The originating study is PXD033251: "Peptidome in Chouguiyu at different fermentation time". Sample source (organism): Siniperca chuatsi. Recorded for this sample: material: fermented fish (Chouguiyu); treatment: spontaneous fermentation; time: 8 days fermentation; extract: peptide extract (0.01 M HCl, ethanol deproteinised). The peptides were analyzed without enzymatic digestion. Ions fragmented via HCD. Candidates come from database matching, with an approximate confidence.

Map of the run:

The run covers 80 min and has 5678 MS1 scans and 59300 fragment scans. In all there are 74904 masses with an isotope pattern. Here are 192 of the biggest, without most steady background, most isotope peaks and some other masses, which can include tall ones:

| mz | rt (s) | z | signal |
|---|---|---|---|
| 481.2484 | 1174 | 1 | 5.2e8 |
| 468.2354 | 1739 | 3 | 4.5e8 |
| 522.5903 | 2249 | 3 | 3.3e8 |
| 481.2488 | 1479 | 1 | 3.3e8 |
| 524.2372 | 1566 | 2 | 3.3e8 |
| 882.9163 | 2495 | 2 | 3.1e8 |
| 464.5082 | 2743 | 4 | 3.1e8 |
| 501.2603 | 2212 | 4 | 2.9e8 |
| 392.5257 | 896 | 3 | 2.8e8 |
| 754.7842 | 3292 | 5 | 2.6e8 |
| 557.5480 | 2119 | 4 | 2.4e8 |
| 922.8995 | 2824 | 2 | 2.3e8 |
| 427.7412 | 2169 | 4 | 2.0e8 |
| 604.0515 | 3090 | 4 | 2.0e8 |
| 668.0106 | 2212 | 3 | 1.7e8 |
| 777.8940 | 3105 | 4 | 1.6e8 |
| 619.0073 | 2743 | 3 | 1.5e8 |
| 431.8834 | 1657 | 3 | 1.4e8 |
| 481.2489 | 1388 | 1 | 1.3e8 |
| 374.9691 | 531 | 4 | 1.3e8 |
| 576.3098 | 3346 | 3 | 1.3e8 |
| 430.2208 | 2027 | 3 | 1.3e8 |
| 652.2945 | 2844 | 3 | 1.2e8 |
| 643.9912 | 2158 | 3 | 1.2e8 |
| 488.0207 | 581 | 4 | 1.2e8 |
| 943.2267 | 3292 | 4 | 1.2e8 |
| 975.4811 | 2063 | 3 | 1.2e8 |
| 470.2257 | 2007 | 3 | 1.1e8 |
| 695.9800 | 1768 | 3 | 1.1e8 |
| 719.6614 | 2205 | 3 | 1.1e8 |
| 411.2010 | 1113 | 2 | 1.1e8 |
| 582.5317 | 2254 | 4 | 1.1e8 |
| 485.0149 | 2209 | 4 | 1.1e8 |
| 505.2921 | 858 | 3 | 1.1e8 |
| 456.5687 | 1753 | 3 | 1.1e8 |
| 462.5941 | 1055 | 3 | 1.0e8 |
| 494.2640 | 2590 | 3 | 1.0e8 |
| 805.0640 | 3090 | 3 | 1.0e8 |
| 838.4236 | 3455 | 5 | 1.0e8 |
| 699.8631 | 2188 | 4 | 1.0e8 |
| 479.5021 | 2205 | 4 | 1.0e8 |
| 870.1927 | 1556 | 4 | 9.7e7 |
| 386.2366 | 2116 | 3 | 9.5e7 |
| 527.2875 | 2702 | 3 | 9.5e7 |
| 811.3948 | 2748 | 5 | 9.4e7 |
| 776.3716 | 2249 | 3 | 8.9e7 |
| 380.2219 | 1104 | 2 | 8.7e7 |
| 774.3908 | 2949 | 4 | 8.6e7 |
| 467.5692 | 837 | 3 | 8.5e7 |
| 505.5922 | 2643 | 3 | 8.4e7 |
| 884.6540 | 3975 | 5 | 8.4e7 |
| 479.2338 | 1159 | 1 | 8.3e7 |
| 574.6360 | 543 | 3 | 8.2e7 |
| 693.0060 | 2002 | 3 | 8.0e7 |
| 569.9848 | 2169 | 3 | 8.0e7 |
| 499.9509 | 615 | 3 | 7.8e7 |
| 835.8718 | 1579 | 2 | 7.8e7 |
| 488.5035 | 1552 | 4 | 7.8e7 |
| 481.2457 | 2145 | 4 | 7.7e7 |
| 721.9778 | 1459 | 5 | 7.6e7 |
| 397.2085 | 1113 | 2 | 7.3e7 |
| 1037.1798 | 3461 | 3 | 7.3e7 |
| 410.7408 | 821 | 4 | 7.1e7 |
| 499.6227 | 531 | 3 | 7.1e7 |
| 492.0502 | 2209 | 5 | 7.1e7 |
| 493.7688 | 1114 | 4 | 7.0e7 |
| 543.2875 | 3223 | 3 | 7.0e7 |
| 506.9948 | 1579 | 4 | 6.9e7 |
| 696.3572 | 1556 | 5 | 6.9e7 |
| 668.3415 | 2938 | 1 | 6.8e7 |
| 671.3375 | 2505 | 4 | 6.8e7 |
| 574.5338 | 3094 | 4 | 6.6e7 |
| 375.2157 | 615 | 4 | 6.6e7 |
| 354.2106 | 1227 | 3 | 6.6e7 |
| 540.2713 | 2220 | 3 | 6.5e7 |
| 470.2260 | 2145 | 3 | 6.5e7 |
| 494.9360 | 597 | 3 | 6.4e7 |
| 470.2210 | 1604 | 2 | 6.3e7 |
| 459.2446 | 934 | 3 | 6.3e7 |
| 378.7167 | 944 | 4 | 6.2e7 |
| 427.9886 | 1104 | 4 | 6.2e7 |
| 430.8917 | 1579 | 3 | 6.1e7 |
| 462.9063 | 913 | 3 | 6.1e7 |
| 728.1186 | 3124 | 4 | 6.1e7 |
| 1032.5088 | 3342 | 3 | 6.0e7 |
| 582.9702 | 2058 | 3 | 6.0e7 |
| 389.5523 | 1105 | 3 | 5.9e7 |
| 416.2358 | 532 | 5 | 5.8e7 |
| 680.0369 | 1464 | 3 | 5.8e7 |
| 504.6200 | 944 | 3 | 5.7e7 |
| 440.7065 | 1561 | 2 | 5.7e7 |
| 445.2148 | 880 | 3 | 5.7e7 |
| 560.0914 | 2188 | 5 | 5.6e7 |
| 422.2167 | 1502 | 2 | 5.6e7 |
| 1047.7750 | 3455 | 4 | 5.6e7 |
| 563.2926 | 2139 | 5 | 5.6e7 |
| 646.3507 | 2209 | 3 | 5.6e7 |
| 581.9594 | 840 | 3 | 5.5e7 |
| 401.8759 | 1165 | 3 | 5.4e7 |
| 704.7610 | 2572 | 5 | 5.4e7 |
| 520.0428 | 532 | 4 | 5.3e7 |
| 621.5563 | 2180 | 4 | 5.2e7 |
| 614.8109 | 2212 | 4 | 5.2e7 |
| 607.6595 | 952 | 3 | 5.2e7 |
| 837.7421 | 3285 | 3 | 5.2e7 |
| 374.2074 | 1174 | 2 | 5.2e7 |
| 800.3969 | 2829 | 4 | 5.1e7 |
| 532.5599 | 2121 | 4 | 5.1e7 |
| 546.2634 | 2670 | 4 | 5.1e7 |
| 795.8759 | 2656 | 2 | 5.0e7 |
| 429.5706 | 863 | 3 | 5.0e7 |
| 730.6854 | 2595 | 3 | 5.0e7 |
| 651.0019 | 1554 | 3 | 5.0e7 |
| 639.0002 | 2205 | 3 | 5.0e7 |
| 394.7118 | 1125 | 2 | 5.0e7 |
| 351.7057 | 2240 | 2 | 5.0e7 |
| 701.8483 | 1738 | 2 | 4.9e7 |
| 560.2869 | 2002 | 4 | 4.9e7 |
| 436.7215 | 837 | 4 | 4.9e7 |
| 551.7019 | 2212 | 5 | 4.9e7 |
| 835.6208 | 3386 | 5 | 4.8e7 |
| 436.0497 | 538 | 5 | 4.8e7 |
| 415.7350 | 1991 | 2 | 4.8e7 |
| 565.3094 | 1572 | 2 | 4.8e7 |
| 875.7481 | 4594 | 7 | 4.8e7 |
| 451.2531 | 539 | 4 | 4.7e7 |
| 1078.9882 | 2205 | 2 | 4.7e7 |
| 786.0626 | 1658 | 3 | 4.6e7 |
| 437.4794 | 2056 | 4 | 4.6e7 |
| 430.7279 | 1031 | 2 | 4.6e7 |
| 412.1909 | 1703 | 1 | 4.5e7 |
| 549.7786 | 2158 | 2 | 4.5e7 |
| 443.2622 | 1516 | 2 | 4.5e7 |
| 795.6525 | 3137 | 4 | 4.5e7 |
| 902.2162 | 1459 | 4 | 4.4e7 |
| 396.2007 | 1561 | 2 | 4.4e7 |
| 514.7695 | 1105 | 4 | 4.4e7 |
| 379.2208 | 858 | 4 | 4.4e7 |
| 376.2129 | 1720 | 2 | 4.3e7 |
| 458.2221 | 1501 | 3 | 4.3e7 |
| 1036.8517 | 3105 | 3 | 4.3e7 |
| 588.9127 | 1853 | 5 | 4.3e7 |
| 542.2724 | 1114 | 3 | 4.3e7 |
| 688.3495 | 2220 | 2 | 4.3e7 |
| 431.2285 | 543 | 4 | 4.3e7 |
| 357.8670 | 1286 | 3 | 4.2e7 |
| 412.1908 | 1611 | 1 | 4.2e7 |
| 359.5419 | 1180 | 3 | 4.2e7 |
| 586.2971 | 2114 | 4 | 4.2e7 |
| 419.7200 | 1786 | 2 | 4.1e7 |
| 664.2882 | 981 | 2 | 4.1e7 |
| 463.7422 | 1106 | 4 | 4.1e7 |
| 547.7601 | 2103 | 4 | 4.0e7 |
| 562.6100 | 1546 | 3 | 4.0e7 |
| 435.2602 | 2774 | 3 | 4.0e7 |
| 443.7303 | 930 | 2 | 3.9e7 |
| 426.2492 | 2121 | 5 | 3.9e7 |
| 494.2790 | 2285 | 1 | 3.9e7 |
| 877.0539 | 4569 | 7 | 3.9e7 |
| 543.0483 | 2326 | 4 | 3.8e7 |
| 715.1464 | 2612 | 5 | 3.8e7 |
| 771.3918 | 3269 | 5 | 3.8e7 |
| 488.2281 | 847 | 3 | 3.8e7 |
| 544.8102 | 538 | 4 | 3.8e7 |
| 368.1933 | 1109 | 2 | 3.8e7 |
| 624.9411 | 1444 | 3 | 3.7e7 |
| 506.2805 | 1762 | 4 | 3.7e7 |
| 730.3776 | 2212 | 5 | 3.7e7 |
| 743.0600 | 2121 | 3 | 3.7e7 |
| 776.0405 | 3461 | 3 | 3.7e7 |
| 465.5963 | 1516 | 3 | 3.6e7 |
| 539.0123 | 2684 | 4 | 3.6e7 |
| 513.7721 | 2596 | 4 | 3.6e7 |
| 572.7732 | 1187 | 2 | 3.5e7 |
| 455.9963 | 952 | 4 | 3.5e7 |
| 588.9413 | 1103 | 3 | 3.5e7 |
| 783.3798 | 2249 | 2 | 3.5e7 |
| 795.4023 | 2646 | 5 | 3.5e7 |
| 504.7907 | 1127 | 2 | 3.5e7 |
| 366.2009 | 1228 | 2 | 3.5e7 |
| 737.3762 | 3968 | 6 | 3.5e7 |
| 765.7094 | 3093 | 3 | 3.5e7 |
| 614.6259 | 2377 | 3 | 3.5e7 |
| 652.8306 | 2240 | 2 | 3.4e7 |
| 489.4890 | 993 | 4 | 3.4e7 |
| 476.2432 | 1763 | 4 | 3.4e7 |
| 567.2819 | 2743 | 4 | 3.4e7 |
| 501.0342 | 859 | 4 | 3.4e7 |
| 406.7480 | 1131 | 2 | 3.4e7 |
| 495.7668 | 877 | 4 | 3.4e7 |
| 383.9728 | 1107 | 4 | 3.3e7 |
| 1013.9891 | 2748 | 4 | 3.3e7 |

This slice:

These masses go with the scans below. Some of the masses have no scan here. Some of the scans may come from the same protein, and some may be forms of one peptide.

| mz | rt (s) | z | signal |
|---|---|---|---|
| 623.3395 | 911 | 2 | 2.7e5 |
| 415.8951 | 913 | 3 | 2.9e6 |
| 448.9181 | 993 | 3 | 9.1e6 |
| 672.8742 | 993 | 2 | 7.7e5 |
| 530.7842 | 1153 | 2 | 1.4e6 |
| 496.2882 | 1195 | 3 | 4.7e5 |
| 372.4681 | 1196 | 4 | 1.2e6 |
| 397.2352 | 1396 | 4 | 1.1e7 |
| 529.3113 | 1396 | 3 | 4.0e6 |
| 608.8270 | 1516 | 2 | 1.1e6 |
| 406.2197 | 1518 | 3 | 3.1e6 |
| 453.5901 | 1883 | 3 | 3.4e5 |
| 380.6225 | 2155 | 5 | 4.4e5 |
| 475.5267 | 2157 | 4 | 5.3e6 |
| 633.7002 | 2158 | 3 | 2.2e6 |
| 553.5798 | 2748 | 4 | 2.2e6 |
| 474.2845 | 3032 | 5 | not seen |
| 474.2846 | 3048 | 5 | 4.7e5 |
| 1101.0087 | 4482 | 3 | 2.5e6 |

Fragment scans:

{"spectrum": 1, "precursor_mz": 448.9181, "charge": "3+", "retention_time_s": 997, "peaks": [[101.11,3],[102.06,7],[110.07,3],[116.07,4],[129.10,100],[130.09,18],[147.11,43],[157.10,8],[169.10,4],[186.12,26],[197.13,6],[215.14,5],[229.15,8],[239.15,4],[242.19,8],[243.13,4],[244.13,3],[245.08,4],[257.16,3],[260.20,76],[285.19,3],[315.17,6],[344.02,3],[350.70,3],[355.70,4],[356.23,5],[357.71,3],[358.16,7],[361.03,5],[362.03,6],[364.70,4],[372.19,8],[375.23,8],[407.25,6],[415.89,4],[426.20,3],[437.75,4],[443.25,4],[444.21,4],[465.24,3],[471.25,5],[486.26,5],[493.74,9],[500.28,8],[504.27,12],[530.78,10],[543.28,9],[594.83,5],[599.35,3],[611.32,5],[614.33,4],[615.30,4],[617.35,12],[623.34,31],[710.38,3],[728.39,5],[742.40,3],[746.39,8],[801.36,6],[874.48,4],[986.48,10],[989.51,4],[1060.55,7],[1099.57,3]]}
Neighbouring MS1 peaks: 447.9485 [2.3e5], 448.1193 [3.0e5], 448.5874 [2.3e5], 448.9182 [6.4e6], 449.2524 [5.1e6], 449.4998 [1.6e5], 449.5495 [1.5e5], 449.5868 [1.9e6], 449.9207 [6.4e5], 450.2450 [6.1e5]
Ions assigned:
| m/z | ion |
|---|---|
| 147.11 | y1 +K |
| 260.20 | y2 +L |
| 375.23 | y3 +D |
| 504.27 | y4 +E |
| 617.35 | y5 +I |
| 746.39 | y6 +E |
| 874.48 | y7 +K |
| 437.75 | y7++ |
| 989.51 | y8 +D |
| 1060.55 | y9 +A |
| 530.78 | y9++ |
| 594.83 | y10++ +K |
| 623.34 | y11++ +G |
| 415.89 | y11+++ |
| 157.10 | b2 +VG |
| 285.19 | b3 +K |
| 356.23 | b4 +A |
| 471.25 | b5 +D |
| 599.35 | b6 +K |
| 728.39 | b7 +E |
| 364.70 | b7++ |
| 543.28 | b10++ +IED |
| 130.09 | y1-NH3 |
| 242.19 | y2-H2O |
| 486.26 | y4-H2O |
| 614.33 | y11-H2O++ |
| 710.38 | b7-H2O |
| 355.70 | b7-H2O++ |
| 129.10 | a2 |
| 443.25 | p-NH3+++ |
| 186.12 | int GK |
| 215.14 | int EI-CO |
| 243.13 | int EI |
| 244.13 | int DK |
| 245.08 | int ED |
| 257.16 | int GKA |
| 315.17 | int KAD |
| 358.16 | int IED |
| 372.19 | int GKAD |
| 444.21 | int ADKE |
| 101.11 | Imm-K |
| 102.06 | Imm-E |
Putative IDs:
* VGKADKEIEDLK, 0.99

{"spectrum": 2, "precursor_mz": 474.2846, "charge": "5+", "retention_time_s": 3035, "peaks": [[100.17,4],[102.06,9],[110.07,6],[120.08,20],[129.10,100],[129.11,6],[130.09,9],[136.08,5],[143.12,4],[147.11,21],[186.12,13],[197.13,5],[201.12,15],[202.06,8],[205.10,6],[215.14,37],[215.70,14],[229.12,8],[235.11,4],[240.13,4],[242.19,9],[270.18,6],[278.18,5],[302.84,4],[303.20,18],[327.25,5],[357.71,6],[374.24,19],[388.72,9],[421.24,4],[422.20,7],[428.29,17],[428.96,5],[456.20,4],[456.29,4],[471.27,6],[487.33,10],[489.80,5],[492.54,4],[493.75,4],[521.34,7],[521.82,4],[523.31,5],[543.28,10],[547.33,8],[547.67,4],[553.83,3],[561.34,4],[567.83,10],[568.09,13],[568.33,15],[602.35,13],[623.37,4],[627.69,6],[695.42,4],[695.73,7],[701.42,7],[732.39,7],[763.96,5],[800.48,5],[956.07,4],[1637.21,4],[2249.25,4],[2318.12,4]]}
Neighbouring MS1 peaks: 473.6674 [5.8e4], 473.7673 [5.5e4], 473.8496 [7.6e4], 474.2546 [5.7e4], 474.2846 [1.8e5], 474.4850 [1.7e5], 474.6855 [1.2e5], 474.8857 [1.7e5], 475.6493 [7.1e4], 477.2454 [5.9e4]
Ions assigned:
| m/z | ion |
|---|---|
| 147.11 | y1 +K |
| 303.20 | y3 +GV |
| 374.24 | y4 +A |
| 487.33 | y5 +L |
| 602.35 | y6 +D |
| 701.42 | y7 +V |
| 800.48 | y8 +V |
| 521.34 | y10++ +IK |
| 428.29 | y12+++ +LK |
| 763.96 | y14++ +ED |
| 421.24 | b8++ |
| 543.28 | b10++ +ED |
| 523.31 | b14+++ |
| 627.69 | b17+++ +VVD |
| 130.09 | y1-NH3 |
| 129.10 | a2 |
| 186.12 | int GK |
| 201.12 | int DL-CO |
| 229.12 | int DL |
| 242.19 | int LK |
| 102.06 | Imm-E |
Putative IDs:
* VGKADKEIEDLKIKVVDLAGVK, 0.90

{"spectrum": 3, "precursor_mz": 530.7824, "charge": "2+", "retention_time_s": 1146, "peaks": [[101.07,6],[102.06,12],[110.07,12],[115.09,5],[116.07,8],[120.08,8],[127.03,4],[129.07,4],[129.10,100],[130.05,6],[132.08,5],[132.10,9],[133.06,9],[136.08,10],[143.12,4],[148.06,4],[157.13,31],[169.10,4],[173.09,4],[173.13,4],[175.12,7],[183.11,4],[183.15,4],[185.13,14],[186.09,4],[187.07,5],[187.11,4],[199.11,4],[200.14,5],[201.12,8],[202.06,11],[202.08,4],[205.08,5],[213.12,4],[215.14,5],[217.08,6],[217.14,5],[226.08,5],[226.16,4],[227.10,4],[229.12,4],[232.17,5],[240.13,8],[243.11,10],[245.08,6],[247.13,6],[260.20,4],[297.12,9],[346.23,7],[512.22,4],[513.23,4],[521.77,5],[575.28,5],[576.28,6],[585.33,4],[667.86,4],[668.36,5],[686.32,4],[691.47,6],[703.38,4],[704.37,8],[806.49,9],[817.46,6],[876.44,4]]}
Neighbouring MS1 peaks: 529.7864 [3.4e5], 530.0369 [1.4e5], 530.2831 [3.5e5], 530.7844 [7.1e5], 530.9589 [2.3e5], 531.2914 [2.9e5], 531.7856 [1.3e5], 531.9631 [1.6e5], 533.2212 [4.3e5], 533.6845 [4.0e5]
Ions assigned:
| m/z | ion |
|---|---|
| 132.10 | y1 +L |
| 247.13 | y2 +D |
| 200.14 | b2 +KA |
| 229.12 | y2-H2O |
| 183.11 | b2-NH3 |
| 668.36 | b6-NH3 |
| 521.77 | p-H2O++ |
| 102.06 | Imm-E |
Putative IDs:
* KADKEIEDL, 0.45
* something else, 0.55

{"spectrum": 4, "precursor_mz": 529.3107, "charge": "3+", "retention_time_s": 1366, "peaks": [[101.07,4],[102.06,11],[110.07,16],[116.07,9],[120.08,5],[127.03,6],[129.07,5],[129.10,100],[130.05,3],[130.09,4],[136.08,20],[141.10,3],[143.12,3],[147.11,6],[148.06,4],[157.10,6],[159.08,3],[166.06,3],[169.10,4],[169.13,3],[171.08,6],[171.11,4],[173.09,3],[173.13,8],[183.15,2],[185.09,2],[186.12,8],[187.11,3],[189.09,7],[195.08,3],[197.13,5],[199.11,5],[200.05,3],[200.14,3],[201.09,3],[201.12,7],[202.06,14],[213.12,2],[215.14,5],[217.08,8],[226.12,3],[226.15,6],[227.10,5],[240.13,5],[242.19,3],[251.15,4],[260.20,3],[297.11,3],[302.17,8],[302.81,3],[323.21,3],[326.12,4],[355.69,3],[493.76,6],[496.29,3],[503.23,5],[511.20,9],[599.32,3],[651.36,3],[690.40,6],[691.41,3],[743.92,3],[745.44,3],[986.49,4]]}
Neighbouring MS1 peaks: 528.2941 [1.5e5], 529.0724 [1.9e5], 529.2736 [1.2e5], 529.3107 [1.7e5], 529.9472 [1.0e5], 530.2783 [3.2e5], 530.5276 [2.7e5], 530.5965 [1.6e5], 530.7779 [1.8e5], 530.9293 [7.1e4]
Compared with scan 1, the neutral mass is about 241.18 Da heavier. Recurring here: scan 1's b2, y1 and y2. Shifted by that mass, divided by the ion's charge: that scan's y4 to 745.44 (y6 here), y9++ to 651.36 (y11++ here), y11++ to 743.92 (y13++ here), y11+++ to 496.29 (y13+++ here).
Ions assigned:
| m/z | ion |
|---|---|
| 147.11 | y1 +K |
| 260.20 | y2 +I |
| 745.44 | y6 |
| 651.36 | y11++ |
| 743.92 | y13++ +GK |
| 496.29 | y13+++ |
| 157.10 | b2 +VG |
| 130.09 | y1-NH3 |
| 242.19 | y2-H2O |
| 355.69 | b7-H2O++ |
| 129.10 | a2 |
| 102.06 | Imm-E |
Putative IDs:
* VGKADKEIEDLKIK, 0.90

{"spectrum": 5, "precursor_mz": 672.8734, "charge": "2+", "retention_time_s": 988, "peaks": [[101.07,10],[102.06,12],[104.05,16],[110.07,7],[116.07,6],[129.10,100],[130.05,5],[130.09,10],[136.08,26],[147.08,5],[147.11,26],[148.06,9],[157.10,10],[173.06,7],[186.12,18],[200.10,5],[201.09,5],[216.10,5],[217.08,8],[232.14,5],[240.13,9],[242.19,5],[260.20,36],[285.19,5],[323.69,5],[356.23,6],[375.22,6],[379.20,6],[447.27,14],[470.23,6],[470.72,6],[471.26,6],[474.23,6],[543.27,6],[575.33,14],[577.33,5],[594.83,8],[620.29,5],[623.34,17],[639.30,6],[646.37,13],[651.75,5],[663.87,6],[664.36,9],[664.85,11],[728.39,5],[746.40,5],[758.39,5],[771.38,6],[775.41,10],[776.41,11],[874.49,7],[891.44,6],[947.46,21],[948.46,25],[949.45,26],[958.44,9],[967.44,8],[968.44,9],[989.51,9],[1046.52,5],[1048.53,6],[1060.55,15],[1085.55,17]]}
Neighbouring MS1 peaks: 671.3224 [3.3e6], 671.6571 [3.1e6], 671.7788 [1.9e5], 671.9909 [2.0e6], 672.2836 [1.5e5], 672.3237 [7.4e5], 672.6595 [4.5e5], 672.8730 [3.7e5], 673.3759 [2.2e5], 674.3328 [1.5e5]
The same neutral mass as scan 1, at another charge and at about the same time. The peaks in common include scan 1's y2, y3, y6, y7, y8, y9, y10++ and y11++.
Ions assigned:
| m/z | ion |
|---|---|
| 147.11 | y1 +K |
| 260.20 | y2 +L |
| 375.22 | y3 +D |
| 746.40 | y6 +EIE |
| 874.49 | y7 +K |
| 989.51 | y8 +D |
| 1060.55 | y9 +A |
| 594.83 | y10++ +K |
| 623.34 | y11++ +G |
| 157.10 | b2 +VG |
| 285.19 | b3 +K |
| 356.23 | b4 +A |
| 471.26 | b5 +D |
| 728.39 | b7 +KE |
| 1085.55 | b10 +IED |
| 543.27 | b10++ |
| 130.09 | y1-NH3 |
| 242.19 | y2-H2O |
| 129.10 | a2 |
| 663.87 | p-H2O++ |
| 664.36 | p-NH3++ |
| 186.12 | int GK |
| 102.06 | Imm-E |
Putative IDs:
* VGKADKEIEDLK, 0.99
Probably mixed in: VGMGQKDSYVGDEAQSKRG, charge 3, m/z 671.32; its peaks: y2 232.14, y4 447.27, y5 575.33, y6 646.37, y7 775.41, y9 947.46, y10 1046.52

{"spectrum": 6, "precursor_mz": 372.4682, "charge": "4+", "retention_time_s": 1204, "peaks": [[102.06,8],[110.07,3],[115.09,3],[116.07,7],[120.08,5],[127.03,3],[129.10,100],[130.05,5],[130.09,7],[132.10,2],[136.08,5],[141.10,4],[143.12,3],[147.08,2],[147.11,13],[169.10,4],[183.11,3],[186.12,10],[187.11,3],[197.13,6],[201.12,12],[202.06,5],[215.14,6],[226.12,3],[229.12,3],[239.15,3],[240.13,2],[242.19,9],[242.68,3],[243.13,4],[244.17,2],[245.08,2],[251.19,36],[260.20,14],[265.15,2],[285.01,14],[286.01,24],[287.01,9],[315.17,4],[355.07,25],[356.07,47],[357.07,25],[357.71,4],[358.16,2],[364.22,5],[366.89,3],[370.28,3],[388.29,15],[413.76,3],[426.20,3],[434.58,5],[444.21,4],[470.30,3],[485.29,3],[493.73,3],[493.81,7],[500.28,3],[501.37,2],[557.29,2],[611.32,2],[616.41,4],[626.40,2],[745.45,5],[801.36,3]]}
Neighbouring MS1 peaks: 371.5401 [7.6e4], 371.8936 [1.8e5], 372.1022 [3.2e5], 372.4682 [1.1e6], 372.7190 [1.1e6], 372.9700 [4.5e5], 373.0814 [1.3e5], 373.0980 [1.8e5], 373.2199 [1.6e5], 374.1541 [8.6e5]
Compared with scan 4, this peptide measures about 99.07 Da lighter. The peaks in common include scan 4's y1, y2 and y6.
Ions assigned:
| m/z | ion |
|---|---|
| 147.11 | y1 +K |
| 260.20 | y2 +I |
| 388.29 | y3 +K |
| 501.37 | y4 +L |
| 251.19 | y4++ |
| 616.41 | y5 +D |
| 745.45 | y6 +E |
| 434.58 | y11+++ |
| 186.12 | b2 +GK |
| 500.28 | b5 +ADK |
| 315.17 | b6++ +E |
| 129.10 | y1-H2O |
| 130.09 | y1-NH3 |
| 242.19 | y2-H2O |
| 370.28 | y3-H2O |
| 242.68 | y4-NH3++ |
| 364.22 | y6-H2O++ |
| 485.29 | y8-H2O++ |
| 169.10 | b2-NH3 |
| 239.15 | b3-H2O |
| 240.13 | b3-NH3 |
| 120.08 | b3-H2O++ |
| 611.32 | b6-H2O |
| 358.16 | int IED |
| 444.21 | int ADKE |
| 470.30 | int DLKI |
| 102.06 | Imm-E |
Putative IDs:
* GKADKEIEDLKIK, 0.99

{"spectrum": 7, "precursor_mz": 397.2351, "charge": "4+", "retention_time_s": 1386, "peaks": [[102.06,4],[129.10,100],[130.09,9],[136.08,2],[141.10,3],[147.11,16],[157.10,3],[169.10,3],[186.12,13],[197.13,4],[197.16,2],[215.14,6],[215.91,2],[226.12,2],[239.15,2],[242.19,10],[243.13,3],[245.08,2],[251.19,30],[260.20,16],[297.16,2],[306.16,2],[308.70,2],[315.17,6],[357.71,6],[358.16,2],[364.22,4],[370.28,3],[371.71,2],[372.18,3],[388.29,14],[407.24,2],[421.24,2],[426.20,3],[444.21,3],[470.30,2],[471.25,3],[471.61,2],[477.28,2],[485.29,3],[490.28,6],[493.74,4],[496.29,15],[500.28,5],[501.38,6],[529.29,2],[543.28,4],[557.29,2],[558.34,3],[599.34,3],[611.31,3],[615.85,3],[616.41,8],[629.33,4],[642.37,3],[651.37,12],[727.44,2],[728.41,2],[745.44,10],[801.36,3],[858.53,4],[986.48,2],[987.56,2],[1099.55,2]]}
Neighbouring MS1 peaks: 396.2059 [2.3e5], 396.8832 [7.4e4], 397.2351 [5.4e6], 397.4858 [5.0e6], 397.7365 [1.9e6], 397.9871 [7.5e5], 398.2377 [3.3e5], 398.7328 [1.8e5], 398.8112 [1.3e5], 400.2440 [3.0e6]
Same neutral mass as scan 4, at another charge and at about the same time. Recurring here: scan 4's b2, y1, y2, y6, y11++ and y13+++.
Ions assigned:
| m/z | ion |
|---|---|
| 147.11 | y1 +K |
| 260.20 | y2 +I |
| 388.29 | y3 +K |
| 501.38 | y4 +L |
| 251.19 | y4++ |
| 616.41 | y5 +D |
| 308.70 | y5++ |
| 745.44 | y6 +E |
| 858.53 | y7 +I |
| 987.56 | y8 +E |
| 558.34 | y9++ +K |
| 615.85 | y10++ +D |
| 651.37 | y11++ +A |
| 477.28 | y12+++ +K |
| 496.29 | y13+++ +G |
| 157.10 | b2 +VG |
| 471.25 | b5 +KAD |
| 421.24 | b8++ +KEI |
| 543.28 | b10++ +ED |
| 130.09 | y1-NH3 |
| 242.19 | y2-H2O |
| 370.28 | y3-H2O |
| 727.44 | y6-H2O |
| 364.22 | y6-H2O++ |
| 485.29 | y8-H2O++ |
| 642.37 | y11-H2O++ |
| 129.10 | a2 |
| 186.12 | int GK |
| 215.14 | int EI-CO |
| 243.13 | int EI |
| 245.08 | int ED |
| 315.17 | int KAD |
| 358.16 | int IED |
| 444.21 | int ADKE |
| 470.30 | int DLKI |
| 102.06 | Imm-E |
Putative IDs:
* VGKADKEIEDLKIK, 0.99

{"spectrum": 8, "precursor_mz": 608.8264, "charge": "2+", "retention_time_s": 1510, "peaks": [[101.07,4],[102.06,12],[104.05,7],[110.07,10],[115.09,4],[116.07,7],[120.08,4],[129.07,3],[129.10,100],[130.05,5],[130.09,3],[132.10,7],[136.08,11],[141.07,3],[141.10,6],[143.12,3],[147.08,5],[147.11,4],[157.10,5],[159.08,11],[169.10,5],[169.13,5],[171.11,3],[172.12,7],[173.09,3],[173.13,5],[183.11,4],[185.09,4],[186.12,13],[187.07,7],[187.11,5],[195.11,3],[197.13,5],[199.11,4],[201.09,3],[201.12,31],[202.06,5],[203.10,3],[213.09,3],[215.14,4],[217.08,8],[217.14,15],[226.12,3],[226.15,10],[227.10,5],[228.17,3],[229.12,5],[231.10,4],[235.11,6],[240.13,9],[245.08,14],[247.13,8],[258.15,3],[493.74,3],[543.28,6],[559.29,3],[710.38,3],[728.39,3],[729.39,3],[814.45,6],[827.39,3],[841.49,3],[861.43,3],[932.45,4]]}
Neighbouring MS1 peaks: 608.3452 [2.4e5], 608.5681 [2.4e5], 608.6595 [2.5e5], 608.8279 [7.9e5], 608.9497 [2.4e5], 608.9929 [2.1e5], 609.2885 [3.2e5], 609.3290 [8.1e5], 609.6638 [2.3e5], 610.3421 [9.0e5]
Compared with scan 5, this peptide measures about 128.09 Da lighter. The peaks in common include scan 5's b2, b7 and b10++. Shifted by that mass, divided by the ion's charge: that scan's y2 to 132.10 (y1 here), y3 to 247.13 (y2 here), y9 to 932.45 (y8 here), y11++ to 559.29 (y10++ here).
Ions assigned:
| m/z | ion |
|---|---|
| 132.10 | y1 +L |
| 247.13 | y2 +D |
| 932.45 | y8 |
| 559.29 | y10++ +GK |
| 157.10 | b2 +VG |
| 728.39 | b7 |
| 841.49 | b8 +I |
| 543.28 | b10++ +ED |
| 229.12 | y2-H2O |
| 710.38 | b7-H2O |
| 129.10 | a2 |
| 102.06 | Imm-E |
Putative IDs:
* VGKADKEIEDL, 0.99

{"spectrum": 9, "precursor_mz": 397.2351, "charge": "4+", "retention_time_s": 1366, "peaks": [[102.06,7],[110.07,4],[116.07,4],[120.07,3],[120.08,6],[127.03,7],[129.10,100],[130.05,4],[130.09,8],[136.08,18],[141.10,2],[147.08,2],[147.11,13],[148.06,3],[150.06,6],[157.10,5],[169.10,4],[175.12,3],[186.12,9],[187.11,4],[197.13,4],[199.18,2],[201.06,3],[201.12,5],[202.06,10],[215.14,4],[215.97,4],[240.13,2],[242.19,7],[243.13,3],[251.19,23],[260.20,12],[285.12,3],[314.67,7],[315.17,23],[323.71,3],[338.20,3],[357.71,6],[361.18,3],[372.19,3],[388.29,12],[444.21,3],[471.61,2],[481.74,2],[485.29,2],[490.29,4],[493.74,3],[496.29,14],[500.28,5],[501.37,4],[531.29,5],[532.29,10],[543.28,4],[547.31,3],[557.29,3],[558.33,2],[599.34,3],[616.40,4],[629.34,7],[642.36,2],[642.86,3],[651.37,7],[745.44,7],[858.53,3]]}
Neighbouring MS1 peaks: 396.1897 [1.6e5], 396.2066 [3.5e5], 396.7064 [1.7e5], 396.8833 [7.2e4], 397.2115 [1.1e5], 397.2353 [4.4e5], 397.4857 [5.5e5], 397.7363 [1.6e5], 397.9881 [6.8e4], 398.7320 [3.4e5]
The same precursor as scan 7 and at about the same time. The peaks in common include scan 7's y4, y4++, y5, y6, y7, y9++, y11++ and y13+++.
Ions assigned:
| m/z | ion |
|---|---|
| 147.11 | y1 +K |
| 260.20 | y2 +I |
| 388.29 | y3 +K |
| 501.37 | y4 +L |
| 251.19 | y4++ |
| 616.40 | y5 +D |
| 745.44 | y6 +E |
| 858.53 | y7 +I |
| 558.33 | y9++ +KE |
| 651.37 | y11++ +AD |
| 496.29 | y13+++ +GK |
| 157.10 | b2 +VG |
| 543.28 | b10++ |
| 130.09 | y1-NH3 |
| 242.19 | y2-H2O |
| 485.29 | y8-H2O++ |
| 642.36 | y11-H2O++ |
| 129.10 | a2 |
| 186.12 | int GK |
| 215.14 | int EI-CO |
| 243.13 | int EI |
| 372.19 | int GKAD |
| 444.21 | int ADKE |
| 102.06 | Imm-E |
| 642.86 | y11-H2O++ isotope |
Putative IDs:
* VGKADKEIEDLKIK, 0.99

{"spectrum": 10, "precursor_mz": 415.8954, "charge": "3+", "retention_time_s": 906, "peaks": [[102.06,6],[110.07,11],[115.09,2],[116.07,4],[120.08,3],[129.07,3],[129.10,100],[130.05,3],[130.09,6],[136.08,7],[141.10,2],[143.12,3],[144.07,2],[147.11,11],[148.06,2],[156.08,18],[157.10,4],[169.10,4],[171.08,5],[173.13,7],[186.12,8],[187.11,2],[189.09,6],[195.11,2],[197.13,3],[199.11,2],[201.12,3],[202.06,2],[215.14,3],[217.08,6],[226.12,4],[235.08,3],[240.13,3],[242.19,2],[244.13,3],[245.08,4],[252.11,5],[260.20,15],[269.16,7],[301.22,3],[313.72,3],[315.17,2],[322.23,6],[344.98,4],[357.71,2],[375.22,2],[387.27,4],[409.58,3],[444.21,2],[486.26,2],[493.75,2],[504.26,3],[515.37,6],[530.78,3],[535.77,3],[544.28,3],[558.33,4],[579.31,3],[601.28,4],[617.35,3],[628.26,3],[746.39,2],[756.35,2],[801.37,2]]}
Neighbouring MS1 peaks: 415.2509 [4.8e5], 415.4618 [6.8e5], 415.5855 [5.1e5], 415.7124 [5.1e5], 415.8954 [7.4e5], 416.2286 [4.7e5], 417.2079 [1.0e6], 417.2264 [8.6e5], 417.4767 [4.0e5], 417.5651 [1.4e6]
Against scan 5, the neutral mass is about 99.07 Da lighter. Recurring here: scan 5's y1, y2, y3 and y6. Moved by the same mass, divided by the ion's charge: scan 5's b3 to 186.12 (b2 here), b10++ to 493.75 (b9++ here).
Ions assigned:
| m/z | ion |
|---|---|
| 147.11 | y1 +K |
| 260.20 | y2 +L |
| 375.22 | y3 +D |
| 504.26 | y4 +E |
| 617.35 | y5 +I |
| 746.39 | y6 +E |
| 530.78 | y9++ +ADK |
| 186.12 | b2 +GK |
| 315.17 | b6++ |
| 493.75 | b9++ +IED |
| 129.10 | y1-H2O |
| 130.09 | y1-NH3 |
| 242.19 | y2-H2O |
| 486.26 | y4-H2O |
| 169.10 | b2-NH3 |
| 240.13 | b3-NH3 |
| 120.08 | b3-H2O++ |
| 102.06 | Imm-E |
Putative IDs:
* GKADKEIEDLK, 0.99

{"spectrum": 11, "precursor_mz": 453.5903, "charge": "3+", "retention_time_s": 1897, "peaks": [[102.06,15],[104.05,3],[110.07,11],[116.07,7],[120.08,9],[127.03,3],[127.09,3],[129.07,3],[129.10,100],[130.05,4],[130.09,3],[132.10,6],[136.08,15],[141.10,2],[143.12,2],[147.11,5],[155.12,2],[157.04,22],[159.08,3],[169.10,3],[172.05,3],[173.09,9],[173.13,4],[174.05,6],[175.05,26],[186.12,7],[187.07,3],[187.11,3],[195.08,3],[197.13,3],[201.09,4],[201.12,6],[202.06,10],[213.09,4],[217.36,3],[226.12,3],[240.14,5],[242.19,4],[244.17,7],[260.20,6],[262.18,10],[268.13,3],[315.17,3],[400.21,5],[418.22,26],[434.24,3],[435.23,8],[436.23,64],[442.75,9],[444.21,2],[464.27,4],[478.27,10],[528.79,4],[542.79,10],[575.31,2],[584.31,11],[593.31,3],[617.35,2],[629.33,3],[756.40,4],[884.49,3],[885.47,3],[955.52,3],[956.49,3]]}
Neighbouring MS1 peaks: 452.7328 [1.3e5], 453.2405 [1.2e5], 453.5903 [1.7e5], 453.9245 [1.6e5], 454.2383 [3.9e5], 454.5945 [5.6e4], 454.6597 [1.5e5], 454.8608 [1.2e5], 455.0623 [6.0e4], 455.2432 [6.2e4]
Relative to scan 10, this peptide measures about 113.08 Da heavier. Recurring here: scan 10's b2 and b6++. Moved by the same mass: that scan's y1 to 260.20 (y2 here), y4 to 617.35 (y5 here).
Ions assigned:
| m/z | ion |
|---|---|
| 132.10 | y1 +I |
| 260.20 | y2 +K |
| 617.35 | y5 +EDL |
| 186.12 | b2 +GK |
| 629.33 | b6 |
| 315.17 | b6++ |
| 436.23 | b8++ +IE |
| 242.19 | y2-H2O |
| 169.10 | b2-NH3 |
| 240.14 | b3-NH3 |
| 120.08 | b3-H2O++ |
| 102.06 | Imm-E |
Putative IDs:
* GKADKEIEDLKI, 0.99

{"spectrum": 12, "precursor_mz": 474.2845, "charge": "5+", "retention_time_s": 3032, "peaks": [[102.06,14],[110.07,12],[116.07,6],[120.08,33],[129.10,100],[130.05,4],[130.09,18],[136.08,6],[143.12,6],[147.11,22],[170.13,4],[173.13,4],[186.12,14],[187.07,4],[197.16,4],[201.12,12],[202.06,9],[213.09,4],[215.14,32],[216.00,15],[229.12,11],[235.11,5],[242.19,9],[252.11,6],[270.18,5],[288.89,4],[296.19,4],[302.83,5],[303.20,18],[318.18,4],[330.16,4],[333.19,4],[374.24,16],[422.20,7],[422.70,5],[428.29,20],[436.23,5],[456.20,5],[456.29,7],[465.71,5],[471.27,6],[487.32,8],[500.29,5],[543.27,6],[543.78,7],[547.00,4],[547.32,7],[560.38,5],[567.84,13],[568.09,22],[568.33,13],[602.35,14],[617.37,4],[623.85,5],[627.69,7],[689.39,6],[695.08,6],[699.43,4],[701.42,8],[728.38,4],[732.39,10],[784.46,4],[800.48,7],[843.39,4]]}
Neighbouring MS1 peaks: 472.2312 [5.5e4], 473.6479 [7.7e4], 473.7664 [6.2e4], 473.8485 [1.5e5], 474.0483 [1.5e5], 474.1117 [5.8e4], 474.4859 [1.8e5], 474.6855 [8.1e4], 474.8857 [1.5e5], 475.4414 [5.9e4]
Same precursor as scan 2 and at about the same time. Shared peaks include that scan's y1, y3, y4, y5, y6, y7, y8 and y12+++.
Ions assigned:
| m/z | ion |
|---|---|
| 147.11 | y1 +K |
| 303.20 | y3 +GV |
| 374.24 | y4 +A |
| 487.32 | y5 +L |
| 602.35 | y6 +D |
| 701.42 | y7 +V |
| 800.48 | y8 +V |
| 428.29 | y12+++ |
| 699.43 | y13++ +D |
| 695.08 | y19+++ |
| 728.38 | b7 |
| 543.27 | b10++ +IED |
| 784.46 | b14++ |
| 627.69 | b17+++ +VVD |
| 130.09 | y1-NH3 |
| 456.29 | y9-NH3++ |
| 129.10 | a2 |
| 186.12 | int GK |
| 187.07 | int AD |
| 201.12 | int DL-CO |
| 229.12 | int DL |
| 242.19 | int LK |
| 102.06 | Imm-E |
| 543.78 | b10++ isotope |
Putative IDs:
* VGKADKEIEDLKIKVVDLAGVK, 0.99

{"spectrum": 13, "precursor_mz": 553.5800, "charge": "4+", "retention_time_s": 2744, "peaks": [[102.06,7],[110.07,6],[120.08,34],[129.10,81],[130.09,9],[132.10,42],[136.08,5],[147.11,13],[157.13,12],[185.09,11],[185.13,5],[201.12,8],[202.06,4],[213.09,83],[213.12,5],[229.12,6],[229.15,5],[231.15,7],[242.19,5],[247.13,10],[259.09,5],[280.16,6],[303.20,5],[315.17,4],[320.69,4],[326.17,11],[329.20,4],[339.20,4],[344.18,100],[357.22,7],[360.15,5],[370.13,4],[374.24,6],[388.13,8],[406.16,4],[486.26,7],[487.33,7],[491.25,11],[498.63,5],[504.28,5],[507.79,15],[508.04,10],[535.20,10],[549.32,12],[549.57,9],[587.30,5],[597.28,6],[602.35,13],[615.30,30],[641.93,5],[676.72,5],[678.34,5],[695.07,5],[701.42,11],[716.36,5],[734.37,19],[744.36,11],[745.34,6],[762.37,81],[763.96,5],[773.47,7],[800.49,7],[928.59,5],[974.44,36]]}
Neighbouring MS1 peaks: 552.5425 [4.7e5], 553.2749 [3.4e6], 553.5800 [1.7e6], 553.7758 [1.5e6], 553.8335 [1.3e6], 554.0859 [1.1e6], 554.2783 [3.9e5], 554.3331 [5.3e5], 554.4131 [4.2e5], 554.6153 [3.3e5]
Relative to scan 12, this peptide measures about 156.10 Da lighter. Recurring here: scan 12's y1, y3, y4, y5, y6, y7, y8 and y19+++.
Ions assigned:
| m/z | ion |
|---|---|
| 147.11 | y1 +K |
| 303.20 | y3 +GV |
| 374.24 | y4 +A |
| 487.33 | y5 +L |
| 602.35 | y6 +D |
| 701.42 | y7 +V |
| 800.49 | y8 +V |
| 928.59 | y9 +K |
| 641.93 | y12++ +LKI |
| 763.96 | y14++ +ED |
| 695.07 | y19+++ |
| 315.17 | b3 +KAD |
| 129.10 | y1-H2O |
| 130.09 | y1-NH3 |
| 229.15 | y2-NH3 |
| 357.22 | y4-NH3 |
| 549.32 | p-NH3++++ |
| 102.06 | Imm-E |
| 549.57 | p-NH3++++ isotope |
Putative IDs:
* KADKEIEDLKIKVVDLAGVK, 0.90

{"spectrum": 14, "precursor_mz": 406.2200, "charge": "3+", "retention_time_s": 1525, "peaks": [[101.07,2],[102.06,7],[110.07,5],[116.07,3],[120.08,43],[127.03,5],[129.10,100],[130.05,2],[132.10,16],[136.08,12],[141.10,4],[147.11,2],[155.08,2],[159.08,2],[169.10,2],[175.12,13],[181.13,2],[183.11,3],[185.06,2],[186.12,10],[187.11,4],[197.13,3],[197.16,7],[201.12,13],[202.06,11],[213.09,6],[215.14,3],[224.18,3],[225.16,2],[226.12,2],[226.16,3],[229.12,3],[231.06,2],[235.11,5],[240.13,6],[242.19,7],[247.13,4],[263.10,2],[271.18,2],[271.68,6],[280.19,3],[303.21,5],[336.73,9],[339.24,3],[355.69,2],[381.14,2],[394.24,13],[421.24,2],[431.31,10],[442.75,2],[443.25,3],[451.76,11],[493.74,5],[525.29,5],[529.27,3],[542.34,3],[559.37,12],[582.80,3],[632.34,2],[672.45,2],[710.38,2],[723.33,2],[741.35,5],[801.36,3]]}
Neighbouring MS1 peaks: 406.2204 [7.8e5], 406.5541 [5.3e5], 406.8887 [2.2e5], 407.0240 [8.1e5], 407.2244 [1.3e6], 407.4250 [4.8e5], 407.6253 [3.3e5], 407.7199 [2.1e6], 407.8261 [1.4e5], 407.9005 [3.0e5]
Compared with scan 7, this peptide measures about 369.27 Da lighter. Recurring here: scan 7's b8++. Moved by the same mass: that scan's y4 to 132.10 (y1 here), y5 to 247.13 (y2 here).
Ions assigned:
| m/z | ion |
|---|---|
| 132.10 | y1 +L |
| 247.13 | y2 +D |
| 421.24 | b8++ |
| 229.12 | y2-H2O |
| 710.38 | b7-H2O |
| 355.69 | b7-H2O++ |
| 129.10 | a2 |
| 102.06 | Imm-E |
Putative IDs:
* VGKADKEIEDL, 0.90

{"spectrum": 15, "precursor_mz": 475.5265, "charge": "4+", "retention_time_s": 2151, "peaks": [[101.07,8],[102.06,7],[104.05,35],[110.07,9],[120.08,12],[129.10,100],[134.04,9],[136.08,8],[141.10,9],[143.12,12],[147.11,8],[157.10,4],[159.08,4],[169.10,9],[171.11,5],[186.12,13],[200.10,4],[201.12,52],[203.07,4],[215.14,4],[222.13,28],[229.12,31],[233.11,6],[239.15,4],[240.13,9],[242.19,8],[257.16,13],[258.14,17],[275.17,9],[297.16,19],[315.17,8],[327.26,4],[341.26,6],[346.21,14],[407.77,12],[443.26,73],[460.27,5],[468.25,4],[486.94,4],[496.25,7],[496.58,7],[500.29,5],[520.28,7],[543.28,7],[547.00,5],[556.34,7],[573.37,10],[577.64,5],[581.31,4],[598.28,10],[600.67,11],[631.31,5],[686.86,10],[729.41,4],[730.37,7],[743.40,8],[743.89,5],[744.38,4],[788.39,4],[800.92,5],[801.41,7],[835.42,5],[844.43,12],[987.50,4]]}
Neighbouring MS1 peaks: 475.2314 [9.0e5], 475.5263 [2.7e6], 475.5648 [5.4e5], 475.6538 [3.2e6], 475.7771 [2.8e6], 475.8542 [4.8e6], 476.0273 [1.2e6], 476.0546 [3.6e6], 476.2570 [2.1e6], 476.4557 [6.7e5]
Relative to scan 7, this peptide measures about 313.17 Da heavier. Recurring here: that scan's b2 and b10++. Moved by the same mass, divided by the ion's charge: scan 7's y1 to 460.27 (y4 here), y2 to 573.37 (y5 here), y4++ to 407.77 (y7++ here), y13+++ to 600.67 (y16+++ here).
Ions assigned:
| m/z | ion |
|---|---|
| 134.04 | y1 +D |
| 233.11 | y2 +V |
| 460.27 | y4 +KV |
| 573.37 | y5 +I |
| 407.77 | y7++ +LK |
| 600.67 | y16+++ |
| 157.10 | b2 +VG |
| 543.28 | b10++ |
| 129.10 | a2 |
| 257.16 | int GKA |
| 315.17 | int KAD |
| 341.26 | int IKV |
| 443.26 | int KADK |
| 102.06 | Imm-E |
Putative IDs:
* VGKADKEIEDLKIKVVD, 0.90

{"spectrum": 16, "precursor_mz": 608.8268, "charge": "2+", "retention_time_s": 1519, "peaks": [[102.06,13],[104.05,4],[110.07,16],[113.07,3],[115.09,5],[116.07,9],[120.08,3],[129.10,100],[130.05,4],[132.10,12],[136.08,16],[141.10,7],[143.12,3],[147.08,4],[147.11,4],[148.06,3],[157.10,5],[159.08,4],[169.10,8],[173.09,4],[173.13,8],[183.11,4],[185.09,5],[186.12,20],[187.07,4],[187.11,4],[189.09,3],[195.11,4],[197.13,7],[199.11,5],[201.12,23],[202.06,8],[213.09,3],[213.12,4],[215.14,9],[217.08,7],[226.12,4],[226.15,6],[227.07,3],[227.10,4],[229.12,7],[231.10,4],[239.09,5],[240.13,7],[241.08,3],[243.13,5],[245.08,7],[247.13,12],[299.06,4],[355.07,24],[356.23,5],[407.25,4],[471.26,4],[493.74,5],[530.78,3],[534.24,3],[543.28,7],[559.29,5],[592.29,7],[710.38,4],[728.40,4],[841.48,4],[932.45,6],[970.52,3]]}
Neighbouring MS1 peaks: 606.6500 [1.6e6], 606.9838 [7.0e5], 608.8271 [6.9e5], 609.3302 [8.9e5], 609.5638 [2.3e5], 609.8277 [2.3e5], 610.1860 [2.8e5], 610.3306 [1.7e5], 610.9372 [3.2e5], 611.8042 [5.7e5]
The same precursor as scan 8 and at about the same time. The peaks in common include that scan's b2, b7, b8, b10++, y1, y2, y8 and y10++.
Ions assigned:
| m/z | ion |
|---|---|
| 132.10 | y1 +L |
| 247.13 | y2 +D |
| 932.45 | y8 |
| 530.78 | y9++ +K |
| 559.29 | y10++ +G |
| 157.10 | b2 +VG |
| 356.23 | b4 +KA |
| 471.26 | b5 +D |
| 728.40 | b7 +KE |
| 841.48 | b8 +I |
| 970.52 | b9 +E |
| 543.28 | b10++ +D |
| 229.12 | y2-H2O |
| 710.38 | b7-H2O |
| 129.10 | a2 |
| 102.06 | Imm-E |
Putative IDs:
* VGKADKEIEDL, 0.99

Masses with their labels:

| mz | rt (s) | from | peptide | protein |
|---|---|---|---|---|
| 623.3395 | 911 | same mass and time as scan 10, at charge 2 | GKADKEIEDLK | Troponin I (B9VJM2) |
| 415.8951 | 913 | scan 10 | GKADKEIEDLK | Troponin I (B9VJM2) |
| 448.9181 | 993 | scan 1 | VGKADKEIEDLK | Troponin I (B9VJM2) |
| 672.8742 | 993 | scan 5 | VGKADKEIEDLK | Troponin I (B9VJM2) |
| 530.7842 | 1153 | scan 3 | KADKEIEDL (only a guess) | Troponin I (B9VJM2), if the peptide is right |
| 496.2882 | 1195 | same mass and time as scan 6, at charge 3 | GKADKEIEDLKIK | Troponin I (B9VJM2) |
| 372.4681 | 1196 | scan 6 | GKADKEIEDLKIK | Troponin I (B9VJM2) |
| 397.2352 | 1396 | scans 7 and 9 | VGKADKEIEDLKIK | Troponin I (B9VJM2) |
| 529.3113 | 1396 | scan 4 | VGKADKEIEDLKIK | Troponin I (B9VJM2) |
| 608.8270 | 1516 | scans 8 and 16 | VGKADKEIEDL | Troponin I (B9VJM2) |
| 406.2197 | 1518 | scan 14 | VGKADKEIEDL | Troponin I (B9VJM2) |
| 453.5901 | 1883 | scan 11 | GKADKEIEDLKI | Troponin I (B9VJM2) |
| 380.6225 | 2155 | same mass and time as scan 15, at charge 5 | VGKADKEIEDLKIKVVD | Troponin I (B9VJM2) |
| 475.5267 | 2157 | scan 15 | VGKADKEIEDLKIKVVD | Troponin I (B9VJM2) |
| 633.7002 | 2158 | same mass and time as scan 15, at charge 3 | VGKADKEIEDLKIKVVD | Troponin I (B9VJM2) |
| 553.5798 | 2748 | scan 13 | KADKEIEDLKIKVVDLAGVK | Troponin I (B9VJM2) |
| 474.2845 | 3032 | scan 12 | VGKADKEIEDLKIKVVDLAGVK | Troponin I (B9VJM2) |
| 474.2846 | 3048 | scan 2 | VGKADKEIEDLKIKVVDLAGVK | Troponin I (B9VJM2) |
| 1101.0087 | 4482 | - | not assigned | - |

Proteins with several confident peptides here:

- Scans 1, 2, 4, 5, 6, 7, 8, 9, 10, 11, 12, 13, 14, 15 and 16: 9 peptides of Troponin I (B9VJM2, Siniperca chuatsi). These scans cover residues 82-103 of its 171 residues. Scan 3 may belong here too.